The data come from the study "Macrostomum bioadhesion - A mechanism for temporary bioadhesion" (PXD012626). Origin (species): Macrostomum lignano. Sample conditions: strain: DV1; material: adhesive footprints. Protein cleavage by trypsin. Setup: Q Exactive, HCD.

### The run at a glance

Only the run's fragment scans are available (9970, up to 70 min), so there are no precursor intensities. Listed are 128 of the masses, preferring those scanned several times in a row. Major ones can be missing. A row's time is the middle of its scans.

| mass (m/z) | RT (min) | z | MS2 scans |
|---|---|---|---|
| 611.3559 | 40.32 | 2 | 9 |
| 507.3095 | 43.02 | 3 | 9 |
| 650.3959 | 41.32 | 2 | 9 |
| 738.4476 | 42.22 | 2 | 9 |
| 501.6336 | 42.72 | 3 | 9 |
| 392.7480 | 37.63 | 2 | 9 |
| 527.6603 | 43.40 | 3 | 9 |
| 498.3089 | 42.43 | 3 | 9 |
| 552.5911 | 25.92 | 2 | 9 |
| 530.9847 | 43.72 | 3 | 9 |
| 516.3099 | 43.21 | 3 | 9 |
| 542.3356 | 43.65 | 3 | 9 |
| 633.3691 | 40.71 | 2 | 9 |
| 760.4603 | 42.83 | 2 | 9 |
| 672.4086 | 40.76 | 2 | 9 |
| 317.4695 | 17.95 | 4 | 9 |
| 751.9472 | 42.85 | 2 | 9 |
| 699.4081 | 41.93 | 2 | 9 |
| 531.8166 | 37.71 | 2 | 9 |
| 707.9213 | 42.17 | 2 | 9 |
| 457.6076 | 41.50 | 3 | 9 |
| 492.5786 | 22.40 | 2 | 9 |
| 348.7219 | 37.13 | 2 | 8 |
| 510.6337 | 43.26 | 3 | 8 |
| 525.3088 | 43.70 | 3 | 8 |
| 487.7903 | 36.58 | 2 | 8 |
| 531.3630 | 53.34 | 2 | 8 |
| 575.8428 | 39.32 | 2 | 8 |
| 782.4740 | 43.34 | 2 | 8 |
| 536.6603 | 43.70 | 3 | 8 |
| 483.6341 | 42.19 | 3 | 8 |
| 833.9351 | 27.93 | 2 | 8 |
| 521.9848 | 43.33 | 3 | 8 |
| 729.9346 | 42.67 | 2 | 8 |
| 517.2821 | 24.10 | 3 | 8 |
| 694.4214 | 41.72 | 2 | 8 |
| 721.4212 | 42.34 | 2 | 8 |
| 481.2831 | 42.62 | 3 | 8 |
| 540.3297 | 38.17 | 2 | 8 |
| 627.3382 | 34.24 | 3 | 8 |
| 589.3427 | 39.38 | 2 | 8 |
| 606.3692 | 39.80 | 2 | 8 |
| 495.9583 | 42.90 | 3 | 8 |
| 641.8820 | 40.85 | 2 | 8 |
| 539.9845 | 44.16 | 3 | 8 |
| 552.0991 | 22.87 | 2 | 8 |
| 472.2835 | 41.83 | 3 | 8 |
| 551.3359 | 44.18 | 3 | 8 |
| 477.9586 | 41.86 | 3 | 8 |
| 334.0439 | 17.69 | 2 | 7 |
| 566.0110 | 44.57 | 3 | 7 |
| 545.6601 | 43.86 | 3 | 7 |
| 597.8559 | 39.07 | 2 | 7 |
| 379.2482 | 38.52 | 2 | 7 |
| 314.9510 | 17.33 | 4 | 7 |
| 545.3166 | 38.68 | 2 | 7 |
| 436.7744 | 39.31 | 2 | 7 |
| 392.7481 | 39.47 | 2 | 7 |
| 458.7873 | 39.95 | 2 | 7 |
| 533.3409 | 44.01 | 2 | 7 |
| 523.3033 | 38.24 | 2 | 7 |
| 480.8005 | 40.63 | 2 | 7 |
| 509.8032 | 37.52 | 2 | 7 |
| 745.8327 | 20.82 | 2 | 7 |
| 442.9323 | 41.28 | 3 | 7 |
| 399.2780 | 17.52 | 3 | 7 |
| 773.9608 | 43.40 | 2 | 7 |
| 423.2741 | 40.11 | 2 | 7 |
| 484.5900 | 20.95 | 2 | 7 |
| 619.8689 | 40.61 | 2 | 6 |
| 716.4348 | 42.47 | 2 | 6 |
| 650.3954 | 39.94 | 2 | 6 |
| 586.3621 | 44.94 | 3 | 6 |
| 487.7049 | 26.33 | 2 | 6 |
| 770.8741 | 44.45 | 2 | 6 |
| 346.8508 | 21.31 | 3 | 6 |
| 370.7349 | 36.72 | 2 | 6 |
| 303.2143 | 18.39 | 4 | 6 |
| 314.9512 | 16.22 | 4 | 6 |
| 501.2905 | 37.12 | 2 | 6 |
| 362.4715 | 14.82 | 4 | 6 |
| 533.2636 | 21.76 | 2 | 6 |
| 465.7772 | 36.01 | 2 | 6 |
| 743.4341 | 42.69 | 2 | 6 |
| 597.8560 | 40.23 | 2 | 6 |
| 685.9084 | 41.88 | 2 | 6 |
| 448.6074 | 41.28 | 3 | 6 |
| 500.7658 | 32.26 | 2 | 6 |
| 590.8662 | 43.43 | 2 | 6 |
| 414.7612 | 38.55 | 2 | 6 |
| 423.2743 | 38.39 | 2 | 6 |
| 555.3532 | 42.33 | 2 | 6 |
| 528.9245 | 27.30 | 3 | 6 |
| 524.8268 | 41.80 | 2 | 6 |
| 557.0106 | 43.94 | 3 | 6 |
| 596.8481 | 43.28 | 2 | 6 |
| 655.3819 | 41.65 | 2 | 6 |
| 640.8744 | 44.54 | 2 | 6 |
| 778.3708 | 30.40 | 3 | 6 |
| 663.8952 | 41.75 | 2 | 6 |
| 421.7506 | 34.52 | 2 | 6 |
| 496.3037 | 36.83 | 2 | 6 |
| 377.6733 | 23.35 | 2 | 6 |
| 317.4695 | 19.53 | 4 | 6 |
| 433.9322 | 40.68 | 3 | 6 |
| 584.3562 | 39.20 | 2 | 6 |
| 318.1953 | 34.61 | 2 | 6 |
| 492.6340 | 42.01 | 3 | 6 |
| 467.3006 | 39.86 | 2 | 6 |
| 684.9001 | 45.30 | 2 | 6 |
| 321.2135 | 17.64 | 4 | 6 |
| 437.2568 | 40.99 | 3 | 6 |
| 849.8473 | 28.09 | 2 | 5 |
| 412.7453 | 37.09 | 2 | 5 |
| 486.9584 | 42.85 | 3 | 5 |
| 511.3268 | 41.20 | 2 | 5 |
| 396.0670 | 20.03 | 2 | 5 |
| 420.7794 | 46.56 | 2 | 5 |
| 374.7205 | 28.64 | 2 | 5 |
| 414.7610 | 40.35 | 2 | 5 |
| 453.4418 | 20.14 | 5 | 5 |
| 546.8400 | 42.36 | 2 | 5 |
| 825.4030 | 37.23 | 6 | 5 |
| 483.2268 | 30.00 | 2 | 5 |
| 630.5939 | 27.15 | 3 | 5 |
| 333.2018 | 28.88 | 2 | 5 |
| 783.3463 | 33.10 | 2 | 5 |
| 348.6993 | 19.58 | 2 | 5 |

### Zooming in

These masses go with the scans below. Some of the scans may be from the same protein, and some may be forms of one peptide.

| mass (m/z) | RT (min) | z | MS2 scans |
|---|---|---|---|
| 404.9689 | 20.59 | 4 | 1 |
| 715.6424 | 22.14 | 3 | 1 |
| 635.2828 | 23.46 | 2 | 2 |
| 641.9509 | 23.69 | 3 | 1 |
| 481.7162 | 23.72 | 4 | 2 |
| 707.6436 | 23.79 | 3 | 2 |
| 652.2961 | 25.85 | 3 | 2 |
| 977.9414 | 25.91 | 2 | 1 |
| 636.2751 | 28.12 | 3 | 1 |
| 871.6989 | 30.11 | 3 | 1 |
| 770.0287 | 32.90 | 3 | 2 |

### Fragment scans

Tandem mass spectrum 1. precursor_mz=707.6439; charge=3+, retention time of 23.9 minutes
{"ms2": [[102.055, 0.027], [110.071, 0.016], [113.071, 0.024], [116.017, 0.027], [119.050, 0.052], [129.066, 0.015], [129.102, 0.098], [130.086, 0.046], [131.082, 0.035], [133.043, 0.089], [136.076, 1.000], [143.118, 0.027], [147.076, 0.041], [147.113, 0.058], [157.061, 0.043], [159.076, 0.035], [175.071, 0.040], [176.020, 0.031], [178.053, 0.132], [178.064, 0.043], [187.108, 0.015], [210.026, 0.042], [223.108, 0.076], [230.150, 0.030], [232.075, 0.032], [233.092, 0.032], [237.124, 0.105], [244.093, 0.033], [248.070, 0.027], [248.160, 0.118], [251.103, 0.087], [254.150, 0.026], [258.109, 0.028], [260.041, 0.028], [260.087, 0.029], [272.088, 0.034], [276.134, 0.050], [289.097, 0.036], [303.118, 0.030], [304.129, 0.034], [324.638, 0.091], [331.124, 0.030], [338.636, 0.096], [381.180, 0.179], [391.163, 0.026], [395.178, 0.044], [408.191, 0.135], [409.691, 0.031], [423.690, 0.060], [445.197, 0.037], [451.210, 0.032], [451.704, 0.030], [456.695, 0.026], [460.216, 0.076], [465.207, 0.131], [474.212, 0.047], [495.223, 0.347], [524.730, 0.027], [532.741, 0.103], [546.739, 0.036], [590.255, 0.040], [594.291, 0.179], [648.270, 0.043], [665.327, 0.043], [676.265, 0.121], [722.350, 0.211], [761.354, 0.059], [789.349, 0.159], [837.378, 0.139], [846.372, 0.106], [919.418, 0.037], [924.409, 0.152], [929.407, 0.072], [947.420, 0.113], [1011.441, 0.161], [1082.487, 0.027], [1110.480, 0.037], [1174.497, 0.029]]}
Assignments:
  147.113 y1 +K
  248.160 y2 +T
  408.191 y3 +C(+57.02)
  495.223 y4 +S
  594.291 y5 +V
  665.327 y6 +A
  722.350 y7 +G
  837.378 y8 +D
  924.409 y9 +S
  1011.441 y10 +S
  1174.497 y11 +Y
  289.097 b2 +C(+57.02)Q
  445.197 b3 +R
  303.118 b4^2 +C(+57.02)
  676.265 b5 +A
  338.636 b5^2
  789.349 b6 +L
  395.178 b6^2
  846.372 b7 +G
  423.690 b7^2
  947.420 b8 +T
  474.212 b8^2
  1110.480 b9 +Y
  129.102 y1-H2O
  130.086 y1-NH3
  230.150 y2-H2O
  391.163 y3-NH3
  929.407 b8-H2O
  465.207 b8-H2O^2
  546.739 b9-H2O^2
  590.255 b10-H2O^2
  133.043 a1
  648.270 a5
  761.354 a6
  919.418 a8
  1082.487 a9
  129.066 GA internal
  131.082 GT-CO internal
  147.076 SS-CO internal
  157.061 SS-H2O internal
  159.076 GT internal
  175.071 SS internal
  187.108 VS internal
  223.108 YS-CO internal
  232.075 C(+57.02)A internal
  233.092 YS-H2O internal
  244.093 DGA internal
  248.070 SC(+57.02) internal
  251.103 YS internal
  260.087 SDG internal
  331.124 SDGA internal
  136.076 Imm-Y
Matches:
  C(+57.02)QRC(+57.02)ALGTYSSDGAVSC(+57.02)TK (confidence 0.99)
Protein: MACPF domain-containing protein (BOX15_Mlig027585g1, A0A267FHC7)

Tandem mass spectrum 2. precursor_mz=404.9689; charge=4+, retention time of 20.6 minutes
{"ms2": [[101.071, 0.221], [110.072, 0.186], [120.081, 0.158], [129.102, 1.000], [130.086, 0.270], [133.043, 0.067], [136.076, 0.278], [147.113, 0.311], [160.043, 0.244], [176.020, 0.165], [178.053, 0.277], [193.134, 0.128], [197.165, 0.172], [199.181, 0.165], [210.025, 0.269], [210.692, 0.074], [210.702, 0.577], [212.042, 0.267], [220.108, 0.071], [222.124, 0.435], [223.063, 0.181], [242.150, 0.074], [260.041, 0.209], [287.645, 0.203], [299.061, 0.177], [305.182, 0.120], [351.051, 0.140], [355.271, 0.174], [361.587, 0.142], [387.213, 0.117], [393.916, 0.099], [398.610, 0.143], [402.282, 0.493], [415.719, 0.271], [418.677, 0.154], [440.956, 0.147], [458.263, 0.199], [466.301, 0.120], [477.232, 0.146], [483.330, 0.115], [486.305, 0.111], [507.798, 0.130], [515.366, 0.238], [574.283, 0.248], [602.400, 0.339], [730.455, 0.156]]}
Assignments:
  147.113 y1 +K
  305.182 y3 +SA
  477.232 y5 +GD
  574.283 y6 +P
  287.645 y6^2
  415.719 b7^2
  129.102 y1-H2O
  130.086 y1-NH3
  133.043 Imm-C(cam)
Matches:
  KIGNTC(+57.02)RIVPGDSAK via the M+1 peak (confidence 0.85)
  another sequence or form (confidence 0.15)
Protein: MACPF domain-containing protein (BOX15_Mlig027585g1, A0A267FHC7)

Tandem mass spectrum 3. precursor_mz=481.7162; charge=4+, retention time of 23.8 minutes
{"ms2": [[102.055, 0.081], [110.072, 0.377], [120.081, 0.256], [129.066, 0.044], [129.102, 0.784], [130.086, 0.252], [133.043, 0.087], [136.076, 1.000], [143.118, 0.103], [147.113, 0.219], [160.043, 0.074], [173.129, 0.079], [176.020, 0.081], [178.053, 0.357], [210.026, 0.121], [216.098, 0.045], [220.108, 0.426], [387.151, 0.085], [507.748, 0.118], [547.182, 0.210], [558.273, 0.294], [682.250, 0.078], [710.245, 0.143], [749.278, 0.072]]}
Assignments:
  147.113 y1 +K
  507.748 y9^2
  558.273 y10^2 +T
  547.182 b5
  710.245 b6 +Y
  129.102 y1-H2O
  130.086 y1-NH3
  133.043 a1
  682.250 a6
  216.098 TN internal
  387.151 PSSD internal
  110.072 Imm-H
  136.076 Imm-Y
Matches:
  C(+57.02)PSSDYVTNAARSAC(+57.02)HK (confidence 0.90)
Protein: MACPF domain-containing protein (BOX15_Mlig027585g1, A0A267FHC7)

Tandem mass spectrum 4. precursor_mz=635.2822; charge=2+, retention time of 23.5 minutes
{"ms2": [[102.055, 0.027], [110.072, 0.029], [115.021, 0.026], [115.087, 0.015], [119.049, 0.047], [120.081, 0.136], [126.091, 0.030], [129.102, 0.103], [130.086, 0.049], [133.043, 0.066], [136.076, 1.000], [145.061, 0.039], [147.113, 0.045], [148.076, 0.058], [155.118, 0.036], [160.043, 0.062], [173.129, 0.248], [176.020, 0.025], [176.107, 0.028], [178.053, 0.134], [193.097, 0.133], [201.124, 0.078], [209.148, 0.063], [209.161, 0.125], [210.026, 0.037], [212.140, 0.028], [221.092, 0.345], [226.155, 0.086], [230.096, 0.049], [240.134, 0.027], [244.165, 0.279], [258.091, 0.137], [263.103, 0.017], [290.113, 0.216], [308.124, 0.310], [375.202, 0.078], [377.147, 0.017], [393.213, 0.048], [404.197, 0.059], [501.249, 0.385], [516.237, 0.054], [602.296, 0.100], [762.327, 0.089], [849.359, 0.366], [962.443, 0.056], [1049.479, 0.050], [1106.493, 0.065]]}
Assignments:
  147.113 y1 +K
  244.165 y2 +P
  404.197 y3 +C(+57.02)
  501.249 y4 +P
  602.296 y5 +T
  762.327 y6 +C(+57.02)
  849.359 y7 +S
  962.443 y8 +L
  1049.479 y9 +S
  1106.493 y10 +G
  221.092 b2 +YG
  308.124 b3 +S
  129.102 y1-H2O
  130.086 y1-NH3
  226.155 y2-H2O
  516.237 y9-H2O^2
  290.113 b3-H2O
  193.097 a2
  145.061 GS internal
  173.129 SL-CO internal
  201.124 SL internal
  230.096 PC(+57.02)-CO internal
  258.091 PC(+57.02) internal
  133.043 Imm-C(cam)
  136.076 Imm-Y
Matches:
  YGSLSC(+57.02)TPC(+57.02)PK (confidence 0.99)
Protein: MACPF domain-containing protein (BOX15_Mlig027585g1, A0A267FHC7)

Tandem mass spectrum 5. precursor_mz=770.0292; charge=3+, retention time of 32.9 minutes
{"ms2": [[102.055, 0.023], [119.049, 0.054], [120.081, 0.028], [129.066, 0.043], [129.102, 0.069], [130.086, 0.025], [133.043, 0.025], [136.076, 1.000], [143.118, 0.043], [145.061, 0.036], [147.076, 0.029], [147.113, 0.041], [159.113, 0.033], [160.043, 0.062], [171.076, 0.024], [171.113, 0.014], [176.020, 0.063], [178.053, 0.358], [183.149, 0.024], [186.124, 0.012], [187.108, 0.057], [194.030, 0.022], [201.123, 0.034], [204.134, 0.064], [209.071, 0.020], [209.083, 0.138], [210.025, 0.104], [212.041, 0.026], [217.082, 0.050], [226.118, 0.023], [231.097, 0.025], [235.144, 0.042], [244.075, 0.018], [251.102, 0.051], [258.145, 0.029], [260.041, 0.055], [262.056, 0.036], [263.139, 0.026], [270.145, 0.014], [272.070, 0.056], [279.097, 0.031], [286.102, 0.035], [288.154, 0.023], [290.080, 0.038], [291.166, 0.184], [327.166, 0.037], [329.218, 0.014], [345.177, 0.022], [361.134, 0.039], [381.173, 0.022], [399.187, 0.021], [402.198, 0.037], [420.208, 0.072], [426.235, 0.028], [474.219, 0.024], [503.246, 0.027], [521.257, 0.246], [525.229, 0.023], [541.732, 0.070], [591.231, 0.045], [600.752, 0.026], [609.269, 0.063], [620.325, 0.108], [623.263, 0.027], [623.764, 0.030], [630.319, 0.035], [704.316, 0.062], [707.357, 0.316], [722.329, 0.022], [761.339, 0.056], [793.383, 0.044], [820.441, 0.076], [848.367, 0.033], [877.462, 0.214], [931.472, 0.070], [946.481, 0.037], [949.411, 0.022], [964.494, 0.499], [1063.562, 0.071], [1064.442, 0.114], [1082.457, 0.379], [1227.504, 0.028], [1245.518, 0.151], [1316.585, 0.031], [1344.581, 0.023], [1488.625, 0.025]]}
Assignments:
  147.113 y1 +K
  204.134 y2 +G
  291.166 y3 +S
  420.208 y4 +E
  521.257 y5 +T
  620.325 y6 +V
  707.357 y7 +S
  820.441 y8 +I
  877.462 y9 +G
  964.494 y10 +S
  1063.562 y11 +V
  290.080 b2 +EC(+57.02)
  722.329 b5 +YRL
  1082.457 b9
  541.732 b9^2
  1245.518 b10 +Y
  623.263 b10^2
  1344.581 b11 +V
  129.102 y1-H2O
  130.086 y1-NH3
  186.124 y2-H2O
  187.108 y2-NH3
  402.198 y4-H2O
  503.246 y5-H2O
  345.177 y7-H2O^2
  946.481 y10-H2O
  272.070 b2-H2O
  591.231 b4-H2O
  704.316 b5-H2O
  761.339 b6-H2O
  381.173 b6-H2O^2
  848.367 b7-H2O
  949.411 b8-H2O
  1064.442 b9-H2O
  1227.504 b10-H2O
  102.055 a1
  1316.585 a11
  143.118 LG-CO internal
  145.061 GS internal
  171.113 LG internal
  201.123 IS internal
  217.082 TD internal
  231.097 TE internal
  235.144 YV-CO internal
  251.102 DY-CO internal
  258.145 LGS internal
  263.139 YV internal
  270.145 SVT-H2O internal
  279.097 DY internal
  288.154 SVT internal
  361.134 GSTD internal
  133.043 Imm-C(cam)
  136.076 Imm-Y
  623.764 b10^2 13C
Matches:
  EC(+57.02)YRLGSTDYVSGISVTESGK (confidence 0.99)
Protein: MACPF domain-containing protein (BOX15_Mlig027585g1, A0A267FHC7)

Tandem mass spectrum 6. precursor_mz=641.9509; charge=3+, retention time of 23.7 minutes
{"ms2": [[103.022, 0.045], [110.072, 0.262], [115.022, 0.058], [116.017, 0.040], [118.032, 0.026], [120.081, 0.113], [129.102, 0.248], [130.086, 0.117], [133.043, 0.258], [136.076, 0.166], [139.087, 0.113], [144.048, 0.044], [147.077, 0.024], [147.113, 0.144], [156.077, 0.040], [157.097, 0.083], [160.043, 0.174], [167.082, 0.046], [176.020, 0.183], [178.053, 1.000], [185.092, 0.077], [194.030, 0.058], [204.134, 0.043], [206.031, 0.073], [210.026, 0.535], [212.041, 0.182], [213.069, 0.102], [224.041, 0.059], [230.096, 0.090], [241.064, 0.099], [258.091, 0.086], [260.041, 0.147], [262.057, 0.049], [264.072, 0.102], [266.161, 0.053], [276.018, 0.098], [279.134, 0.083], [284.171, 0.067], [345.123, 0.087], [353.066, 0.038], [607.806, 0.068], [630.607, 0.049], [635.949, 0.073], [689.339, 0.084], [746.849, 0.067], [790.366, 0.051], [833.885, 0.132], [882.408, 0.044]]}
Assignments:
  147.113 y1 +K
  284.171 y2 +H
  607.806 y11^2
  689.339 y12^2 +Y
  746.849 y13^2 +D
  790.366 y14^2 +S
  833.885 y15^2 +S
  882.408 y16^2 +P
  258.091 b2 +C(+57.02)P
  345.123 b3 +S
  129.102 y1-H2O
  130.086 y1-NH3
  266.161 y2-H2O
  133.043 a1
  230.096 a2
  635.949 p-H2O^3
  110.072 Imm-H
  136.076 Imm-Y
Matches:
  C(+57.02)PSSDYVTNAARSAC(+57.02)HK (confidence 0.99)
Protein: MACPF domain-containing protein (BOX15_Mlig027585g1, A0A267FHC7)

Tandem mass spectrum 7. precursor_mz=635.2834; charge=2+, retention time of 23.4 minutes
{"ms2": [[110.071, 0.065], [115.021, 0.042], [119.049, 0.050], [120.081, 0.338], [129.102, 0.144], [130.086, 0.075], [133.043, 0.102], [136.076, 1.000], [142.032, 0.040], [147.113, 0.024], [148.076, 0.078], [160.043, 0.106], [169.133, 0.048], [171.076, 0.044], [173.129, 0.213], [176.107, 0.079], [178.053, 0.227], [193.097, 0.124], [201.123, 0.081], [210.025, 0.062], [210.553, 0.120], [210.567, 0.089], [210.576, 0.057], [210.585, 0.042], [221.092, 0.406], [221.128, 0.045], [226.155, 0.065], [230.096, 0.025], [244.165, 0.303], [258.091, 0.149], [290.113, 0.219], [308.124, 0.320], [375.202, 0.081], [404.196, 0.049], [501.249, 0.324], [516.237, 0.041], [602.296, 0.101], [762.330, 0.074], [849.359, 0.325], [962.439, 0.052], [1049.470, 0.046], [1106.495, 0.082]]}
The same precursor as scan 4 and at about the same time. Recurring here: that scan's y3, y4, y5, y6, y7, y8, y9 and y10.
Assignments:
  147.113 y1 +K
  244.165 y2 +P
  404.196 y3 +C(+57.02)
  501.249 y4 +P
  602.296 y5 +T
  762.330 y6 +C(+57.02)
  849.359 y7 +S
  962.439 y8 +L
  1049.470 y9 +S
  1106.495 y10 +G
  221.092 b2 +YG
  308.124 b3 +S
  129.102 y1-H2O
  130.086 y1-NH3
  226.155 y2-H2O
  516.237 y9-H2O^2
  290.113 b3-H2O
  193.097 a2
  173.129 SL-CO internal
  201.123 SL internal
  230.096 PC(+57.02)-CO internal
  258.091 PC(+57.02) internal
  133.043 Imm-C(cam)
  136.076 Imm-Y
Matches:
  YGSLSC(+57.02)TPC(+57.02)PK (confidence 0.99)
Protein: MACPF domain-containing protein (BOX15_Mlig027585g1, A0A267FHC7)

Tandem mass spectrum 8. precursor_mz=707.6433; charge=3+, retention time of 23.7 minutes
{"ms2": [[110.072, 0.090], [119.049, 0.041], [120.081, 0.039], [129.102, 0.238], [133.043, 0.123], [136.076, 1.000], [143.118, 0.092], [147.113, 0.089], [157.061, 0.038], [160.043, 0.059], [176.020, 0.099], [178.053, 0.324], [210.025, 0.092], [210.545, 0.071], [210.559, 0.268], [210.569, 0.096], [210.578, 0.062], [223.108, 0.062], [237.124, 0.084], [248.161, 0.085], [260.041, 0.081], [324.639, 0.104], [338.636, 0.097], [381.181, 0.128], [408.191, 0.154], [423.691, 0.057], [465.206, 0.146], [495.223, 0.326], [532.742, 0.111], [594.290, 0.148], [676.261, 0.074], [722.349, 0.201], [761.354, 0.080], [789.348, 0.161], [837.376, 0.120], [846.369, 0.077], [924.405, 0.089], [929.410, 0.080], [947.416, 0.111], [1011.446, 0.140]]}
The same precursor as scan 1 and at about the same time. Shared peaks include scan 1's y2, y3, y4, y5, y7, y8, y9 and y10.
Assignments:
  147.113 y1 +K
  248.161 y2 +T
  408.191 y3 +C(+57.02)
  495.223 y4 +S
  594.290 y5 +V
  722.349 y7 +GA
  837.376 y8 +D
  924.405 y9 +S
  1011.446 y10 +S
  676.261 b5
  338.636 b5^2
  789.348 b6 +L
  846.369 b7 +G
  423.691 b7^2
  947.416 b8 +T
  129.102 y1-H2O
  929.410 b8-H2O
  465.206 b8-H2O^2
  133.043 a1
  761.354 a6
  136.076 Imm-Y
Matches:
  C(+57.02)QRC(+57.02)ALGTYSSDGAVSC(+57.02)TK (confidence 0.99)
Protein: MACPF domain-containing protein (BOX15_Mlig027585g1, A0A267FHC7)

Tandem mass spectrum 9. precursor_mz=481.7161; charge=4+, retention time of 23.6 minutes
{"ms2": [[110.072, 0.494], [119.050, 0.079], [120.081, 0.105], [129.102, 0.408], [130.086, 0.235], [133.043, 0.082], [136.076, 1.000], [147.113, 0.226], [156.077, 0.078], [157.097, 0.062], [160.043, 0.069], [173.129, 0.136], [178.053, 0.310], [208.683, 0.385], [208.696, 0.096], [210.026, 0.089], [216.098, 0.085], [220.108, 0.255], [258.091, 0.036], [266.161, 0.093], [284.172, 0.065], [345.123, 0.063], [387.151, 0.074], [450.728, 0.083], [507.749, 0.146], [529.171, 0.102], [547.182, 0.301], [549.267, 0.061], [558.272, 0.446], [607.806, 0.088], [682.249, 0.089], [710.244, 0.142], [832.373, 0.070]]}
The same precursor as scan 3 and at about the same time. Recurring here: scan 3's b5, b6, y1, y9^2 and y10^2.
Assignments:
  147.113 y1 +K
  284.172 y2 +H
  450.728 y8^2
  507.749 y9^2 +N
  558.272 y10^2 +T
  607.806 y11^2 +V
  258.091 b2 +C(+57.02)P
  345.123 b3 +S
  547.182 b5 +SD
  710.244 b6 +Y
  129.102 y1-H2O
  130.086 y1-NH3
  266.161 y2-H2O
  549.267 y10-H2O^2
  529.171 b5-H2O
  133.043 a1
  682.249 a6
  216.098 TN internal
  387.151 PSSD internal
  110.072 Imm-H
  136.076 Imm-Y
Matches:
  C(+57.02)PSSDYVTNAARSAC(+57.02)HK (confidence 0.99)
Protein: MACPF domain-containing protein (BOX15_Mlig027585g1, A0A267FHC7)

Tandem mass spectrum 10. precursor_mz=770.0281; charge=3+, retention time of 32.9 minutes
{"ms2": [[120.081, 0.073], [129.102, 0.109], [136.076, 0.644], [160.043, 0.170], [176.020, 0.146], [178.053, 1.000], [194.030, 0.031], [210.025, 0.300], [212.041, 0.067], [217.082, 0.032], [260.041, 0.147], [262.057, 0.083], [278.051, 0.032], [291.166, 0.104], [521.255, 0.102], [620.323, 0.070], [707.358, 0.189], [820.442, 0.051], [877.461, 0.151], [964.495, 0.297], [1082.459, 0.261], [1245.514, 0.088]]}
The same precursor as scan 5 and at about the same time. Shared peaks include that scan's b10, y3, y5, y6, y7, y8, y9 and y10.
Assignments:
  291.166 y3 +SGK
  521.255 y5 +TE
  620.323 y6 +V
  707.358 y7 +S
  820.442 y8 +I
  877.461 y9 +G
  964.495 y10 +S
  1082.459 b9
  1245.514 b10 +Y
  129.102 y1-H2O
  217.082 TD internal
  136.076 Imm-Y
Matches:
  EC(+57.02)YRLGSTDYVSGISVTESGK (confidence 0.90)
Protein: MACPF domain-containing protein (BOX15_Mlig027585g1, A0A267FHC7)

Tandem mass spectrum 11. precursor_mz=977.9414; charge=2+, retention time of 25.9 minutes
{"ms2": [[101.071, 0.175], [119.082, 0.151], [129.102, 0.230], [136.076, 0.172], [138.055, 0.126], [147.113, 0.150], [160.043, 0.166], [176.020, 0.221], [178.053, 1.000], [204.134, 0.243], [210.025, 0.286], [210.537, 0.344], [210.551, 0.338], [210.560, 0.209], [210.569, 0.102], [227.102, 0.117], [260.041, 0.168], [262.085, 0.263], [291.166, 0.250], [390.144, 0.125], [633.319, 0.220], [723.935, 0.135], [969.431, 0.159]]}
Assignments:
  147.113 y1 +K
  204.134 y2 +G
  291.166 y3 +S
  633.319 y7
  262.085 b2 +TC(+57.02)
  390.144 b3 +Q
  129.102 y1-H2O
  969.431 p-NH3^2
  101.071 Imm-Q
Matches:
  TC(+57.02)QSWEIRTC(+57.02)PSGTSGK (confidence 0.90)
Protein: MACPF domain-containing protein (BOX15_Mlig027585g1, A0A267FHC7)

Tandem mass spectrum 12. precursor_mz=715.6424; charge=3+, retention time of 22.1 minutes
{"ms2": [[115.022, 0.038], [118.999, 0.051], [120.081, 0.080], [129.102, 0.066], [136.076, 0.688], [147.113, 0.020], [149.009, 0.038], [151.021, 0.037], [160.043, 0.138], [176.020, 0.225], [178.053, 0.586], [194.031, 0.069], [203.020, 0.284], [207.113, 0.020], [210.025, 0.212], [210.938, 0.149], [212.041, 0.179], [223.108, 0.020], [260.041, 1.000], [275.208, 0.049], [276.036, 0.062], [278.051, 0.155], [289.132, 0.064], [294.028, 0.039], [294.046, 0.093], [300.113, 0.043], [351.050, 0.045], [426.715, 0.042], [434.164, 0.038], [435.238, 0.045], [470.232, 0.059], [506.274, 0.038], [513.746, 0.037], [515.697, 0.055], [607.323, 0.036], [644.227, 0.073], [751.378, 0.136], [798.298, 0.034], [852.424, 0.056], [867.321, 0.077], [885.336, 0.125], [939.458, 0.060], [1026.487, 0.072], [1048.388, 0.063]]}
Assignments:
  147.113 y1 +K
  275.208 y2 +K
  435.238 y3 +C(+57.02)
  506.274 y4 +A
  607.323 y5 +T
  751.378 y7 +GS
  852.424 y8 +T
  426.715 y8^2
  939.458 y9 +S
  470.232 y9^2
  1026.487 y10 +S
  513.746 y10^2
  300.113 b2 +C(+39.99)R
  644.227 b5 +PC(+57.02)S
  798.298 b7 +PG
  885.336 b8 +S
  1048.388 b9 +Y
  129.102 y1-H2O
  867.321 b8-H2O
  434.164 b8-H2O^2
  515.697 b9-H2O^2
  136.076 Imm-Y
Matches:
  C(+39.99)RPC(+57.02)SPGSYASSTGSTAC(+57.02)KK (confidence 0.75)
  another sequence or form (confidence 0.25)
Protein: MACPF domain-containing protein (BOX15_Mlig027585g1, A0A267FHC7), if the peptide is right

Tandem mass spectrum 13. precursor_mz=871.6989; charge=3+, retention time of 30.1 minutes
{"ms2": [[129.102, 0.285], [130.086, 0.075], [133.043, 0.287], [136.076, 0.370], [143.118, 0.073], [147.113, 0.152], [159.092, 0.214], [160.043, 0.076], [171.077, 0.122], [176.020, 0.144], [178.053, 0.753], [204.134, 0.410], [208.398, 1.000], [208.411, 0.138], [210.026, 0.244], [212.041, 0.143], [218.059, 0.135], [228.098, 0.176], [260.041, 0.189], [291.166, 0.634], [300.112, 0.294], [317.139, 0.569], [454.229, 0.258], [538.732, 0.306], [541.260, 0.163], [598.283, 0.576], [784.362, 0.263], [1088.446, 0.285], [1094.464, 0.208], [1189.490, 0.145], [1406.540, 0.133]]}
Assignments:
  147.113 y1 +K
  204.134 y2 +G
  291.166 y3 +S
  454.229 y4 +Y
  541.260 y5 +S
  598.283 y6 +G
  784.362 y7 +W
  1088.446 y10 +GC(+57.02)S
  1189.490 y11 +T
  1406.540 y13 +GC(+57.02)
  317.139 b2 +C(+57.02)R
  1094.464 b11
  129.102 y1-H2O
  130.086 y1-NH3
  300.112 b2-NH3
  538.732 b11-H2O^2
  133.043 a1
  218.059 GC(+57.02) internal
  136.076 Imm-Y
  159.092 Imm-W
Matches:
  C(+57.02)RPGTYGSGTGLGC(+57.02)TGC(+57.02)SWGSYSGK (confidence 0.99)
Protein: MACPF domain-containing protein (BOX15_Mlig027585g1, A0A267FHC7)

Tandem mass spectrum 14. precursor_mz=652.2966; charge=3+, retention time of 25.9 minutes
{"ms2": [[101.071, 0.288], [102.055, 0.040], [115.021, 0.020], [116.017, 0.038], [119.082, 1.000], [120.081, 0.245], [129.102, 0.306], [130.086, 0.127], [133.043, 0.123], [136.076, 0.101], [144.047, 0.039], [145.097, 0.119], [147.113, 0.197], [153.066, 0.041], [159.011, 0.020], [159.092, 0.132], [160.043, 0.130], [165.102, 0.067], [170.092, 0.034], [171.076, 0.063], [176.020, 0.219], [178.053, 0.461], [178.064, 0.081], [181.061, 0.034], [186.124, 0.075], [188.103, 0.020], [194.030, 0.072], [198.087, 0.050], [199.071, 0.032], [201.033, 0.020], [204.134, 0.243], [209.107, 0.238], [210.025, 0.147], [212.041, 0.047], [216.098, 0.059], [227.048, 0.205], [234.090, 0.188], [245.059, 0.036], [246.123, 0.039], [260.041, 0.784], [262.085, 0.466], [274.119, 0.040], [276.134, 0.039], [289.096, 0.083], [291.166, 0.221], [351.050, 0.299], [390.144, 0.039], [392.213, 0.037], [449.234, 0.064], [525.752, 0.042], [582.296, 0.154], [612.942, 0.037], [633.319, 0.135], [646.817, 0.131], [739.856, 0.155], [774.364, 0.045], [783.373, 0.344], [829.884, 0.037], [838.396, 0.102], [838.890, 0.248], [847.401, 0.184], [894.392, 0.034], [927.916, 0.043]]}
Same neutral mass as scan 11, in a different charge state and at about the same time. Shared peaks include that scan's b2, b3, y1, y2, y3 and y7.
Assignments:
  147.113 y1 +K
  204.134 y2 +G
  291.166 y3 +S
  392.213 y4 +T
  449.234 y5 +G
  633.319 y7 +PS
  894.392 y9 +TC(+57.02)
  525.752 y10^2 +R
  582.296 y11^2 +I
  646.817 y12^2 +E
  739.856 y13^2 +W
  783.373 y14^2 +S
  847.401 y15^2 +Q
  262.085 b2 +TC(+57.02)
  390.144 b3 +Q
  129.102 y1-H2O
  130.086 y1-NH3
  186.124 y2-H2O
  774.364 y14-H2O^2
  838.396 y15-H2O^2
  838.890 y15-NH3^2
  234.090 a2
  101.071 Imm-Q
  102.055 Imm-E
  133.043 Imm-C(cam)
  159.092 Imm-W
Matches:
  TC(+57.02)QSWEIRTC(+57.02)PSGTSGK (confidence 0.99)
Protein: MACPF domain-containing protein (BOX15_Mlig027585g1, A0A267FHC7)

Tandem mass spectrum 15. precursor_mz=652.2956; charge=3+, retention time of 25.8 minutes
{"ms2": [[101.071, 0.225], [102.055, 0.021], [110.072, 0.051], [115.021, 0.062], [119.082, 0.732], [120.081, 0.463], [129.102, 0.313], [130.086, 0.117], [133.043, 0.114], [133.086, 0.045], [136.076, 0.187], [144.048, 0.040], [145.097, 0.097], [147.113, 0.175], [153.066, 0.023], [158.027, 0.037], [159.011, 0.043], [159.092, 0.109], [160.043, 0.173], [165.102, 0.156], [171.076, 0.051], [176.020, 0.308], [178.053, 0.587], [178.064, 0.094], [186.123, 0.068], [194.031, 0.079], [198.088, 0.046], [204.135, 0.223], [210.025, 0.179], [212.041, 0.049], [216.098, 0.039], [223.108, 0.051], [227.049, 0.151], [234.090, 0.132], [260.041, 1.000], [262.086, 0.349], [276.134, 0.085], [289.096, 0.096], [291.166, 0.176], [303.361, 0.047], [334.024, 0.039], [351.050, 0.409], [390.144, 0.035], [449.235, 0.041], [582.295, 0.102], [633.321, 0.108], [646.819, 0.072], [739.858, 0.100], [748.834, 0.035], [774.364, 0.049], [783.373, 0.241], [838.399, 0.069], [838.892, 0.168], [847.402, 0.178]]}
The same precursor as scan 14 and at about the same time. The peaks in common include that scan's y3, y5, y7, y11^2, y12^2, y13^2, y14^2 and y15^2.
Assignments:
  147.113 y1 +K
  204.135 y2 +G
  291.166 y3 +S
  449.235 y5 +GT
  633.321 y7 +PS
  582.295 y11^2
  646.819 y12^2 +E
  739.858 y13^2 +W
  783.373 y14^2 +S
  847.402 y15^2 +Q
  262.086 b2 +TC(+57.02)
  390.144 b3 +Q
  129.102 y1-H2O
  130.086 y1-NH3
  186.123 y2-H2O
  774.364 y14-H2O^2
  838.399 y15-H2O^2
  838.892 y15-NH3^2
  234.090 a2
  101.071 Imm-Q
  102.055 Imm-E
  133.043 Imm-C(cam)
  159.092 Imm-W
Matches:
  TC(+57.02)QSWEIRTC(+57.02)PSGTSGK (confidence 0.99)
Protein: MACPF domain-containing protein (BOX15_Mlig027585g1, A0A267FHC7)

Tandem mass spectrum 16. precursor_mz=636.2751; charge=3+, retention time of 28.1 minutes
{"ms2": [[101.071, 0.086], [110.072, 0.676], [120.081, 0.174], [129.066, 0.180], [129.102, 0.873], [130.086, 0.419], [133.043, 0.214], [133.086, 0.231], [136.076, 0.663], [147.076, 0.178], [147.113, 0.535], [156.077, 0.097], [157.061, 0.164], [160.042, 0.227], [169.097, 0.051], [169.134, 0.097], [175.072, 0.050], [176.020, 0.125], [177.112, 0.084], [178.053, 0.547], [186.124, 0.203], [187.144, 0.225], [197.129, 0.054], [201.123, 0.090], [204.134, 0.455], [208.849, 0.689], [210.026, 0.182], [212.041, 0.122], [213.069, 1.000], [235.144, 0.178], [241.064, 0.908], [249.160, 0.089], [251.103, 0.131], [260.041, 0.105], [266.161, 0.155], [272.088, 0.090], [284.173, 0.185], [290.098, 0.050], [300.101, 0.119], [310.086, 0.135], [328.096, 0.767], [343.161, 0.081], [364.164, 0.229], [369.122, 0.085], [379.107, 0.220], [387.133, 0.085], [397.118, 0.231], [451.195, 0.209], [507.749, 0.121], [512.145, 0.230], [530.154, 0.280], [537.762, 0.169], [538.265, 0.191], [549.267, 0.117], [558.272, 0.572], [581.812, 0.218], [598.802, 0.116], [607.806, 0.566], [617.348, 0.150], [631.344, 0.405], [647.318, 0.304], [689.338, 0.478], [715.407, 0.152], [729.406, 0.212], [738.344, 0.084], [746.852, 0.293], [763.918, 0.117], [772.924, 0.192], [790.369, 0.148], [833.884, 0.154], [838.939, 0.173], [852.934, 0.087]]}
Compared with scan 6, the neutral mass is about 17.03 Da lighter. Recurring here: that scan's y1, y2, y11^2, y12^2, y13^2, y14^2 and y15^2. Shifted by that mass: scan 6's b2 to 241.064, b3 to 328.096.
Assignments:
  147.113 y1 +K
  284.173 y2 +H
  507.749 y9^2
  558.272 y10^2 +T
  607.806 y11^2 +V
  689.338 y12^2 +Y
  746.852 y13^2 +D
  790.369 y14^2 +S
  833.884 y15^2 +S
  241.064 b2 +C(+39.99)P
  328.096 b3 +S
  530.154 b5 +SD
  129.102 y1-H2O
  130.086 y1-NH3
  266.161 y2-H2O
  549.267 y10-H2O^2
  598.802 y11-H2O^2
  738.344 y13-NH3^2
  310.086 b3-H2O
  397.118 b4-H2O
  512.145 b5-H2O
  213.069 a2
  300.101 a3
  147.076 SS-CO internal
  157.061 SS-H2O internal
  175.072 SS internal
  201.123 VT internal
  272.088 SSD-H2O internal
  290.098 SSD internal
  110.072 Imm-H
  133.043 Imm-C(cam)
  136.076 Imm-Y
Matches:
  C(+39.99)PSSDYVTNAARSAC(+57.02)HK (confidence 0.75)
  another sequence or form (confidence 0.25)
Protein: MACPF domain-containing protein (BOX15_Mlig027585g1, A0A267FHC7), if the peptide is right

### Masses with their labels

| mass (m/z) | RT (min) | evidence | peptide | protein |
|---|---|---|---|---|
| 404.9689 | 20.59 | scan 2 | KIGNTC(+57.02)RIVPGDSAK via the M+1 peak | MACPF domain-containing protein (A0A267FHC7) |
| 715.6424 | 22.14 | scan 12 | C(+39.99)RPC(+57.02)SPGSYASSTGSTAC(+57.02)KK (uncertain) | MACPF domain-containing protein (A0A267FHC7), if the peptide is right |
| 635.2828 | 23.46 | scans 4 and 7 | YGSLSC(+57.02)TPC(+57.02)PK | MACPF domain-containing protein (A0A267FHC7) |
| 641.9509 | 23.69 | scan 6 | C(+57.02)PSSDYVTNAARSAC(+57.02)HK | MACPF domain-containing protein (A0A267FHC7) |
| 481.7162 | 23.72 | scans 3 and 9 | C(+57.02)PSSDYVTNAARSAC(+57.02)HK | MACPF domain-containing protein (A0A267FHC7) |
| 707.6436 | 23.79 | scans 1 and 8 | C(+57.02)QRC(+57.02)ALGTYSSDGAVSC(+57.02)TK | MACPF domain-containing protein (A0A267FHC7) |
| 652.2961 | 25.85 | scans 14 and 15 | TC(+57.02)QSWEIRTC(+57.02)PSGTSGK | MACPF domain-containing protein (A0A267FHC7) |
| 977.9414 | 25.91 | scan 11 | TC(+57.02)QSWEIRTC(+57.02)PSGTSGK | MACPF domain-containing protein (A0A267FHC7) |
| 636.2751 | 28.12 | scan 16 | C(+39.99)PSSDYVTNAARSAC(+57.02)HK (uncertain) | MACPF domain-containing protein (A0A267FHC7), if the peptide is right |
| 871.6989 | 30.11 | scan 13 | C(+57.02)RPGTYGSGTGLGC(+57.02)TGC(+57.02)SWGSYSGK | MACPF domain-containing protein (A0A267FHC7) |
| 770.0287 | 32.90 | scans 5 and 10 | EC(+57.02)YRLGSTDYVSGISVTESGK | MACPF domain-containing protein (A0A267FHC7) |

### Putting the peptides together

- Scans 1, 2, 3, 4, 5, 6, 7, 8, 9, 10, 11, 13, 14 and 15: 7 peptides of MACPF domain-containing protein (BOX15_Mlig027585g1, A0A267FHC7). These scans cover residues 1116-1134, 1354-1389, 1474-1490, 1600-1637 and 1651-1665 of its 1685 residues. Scans 12 and 16 may belong here too.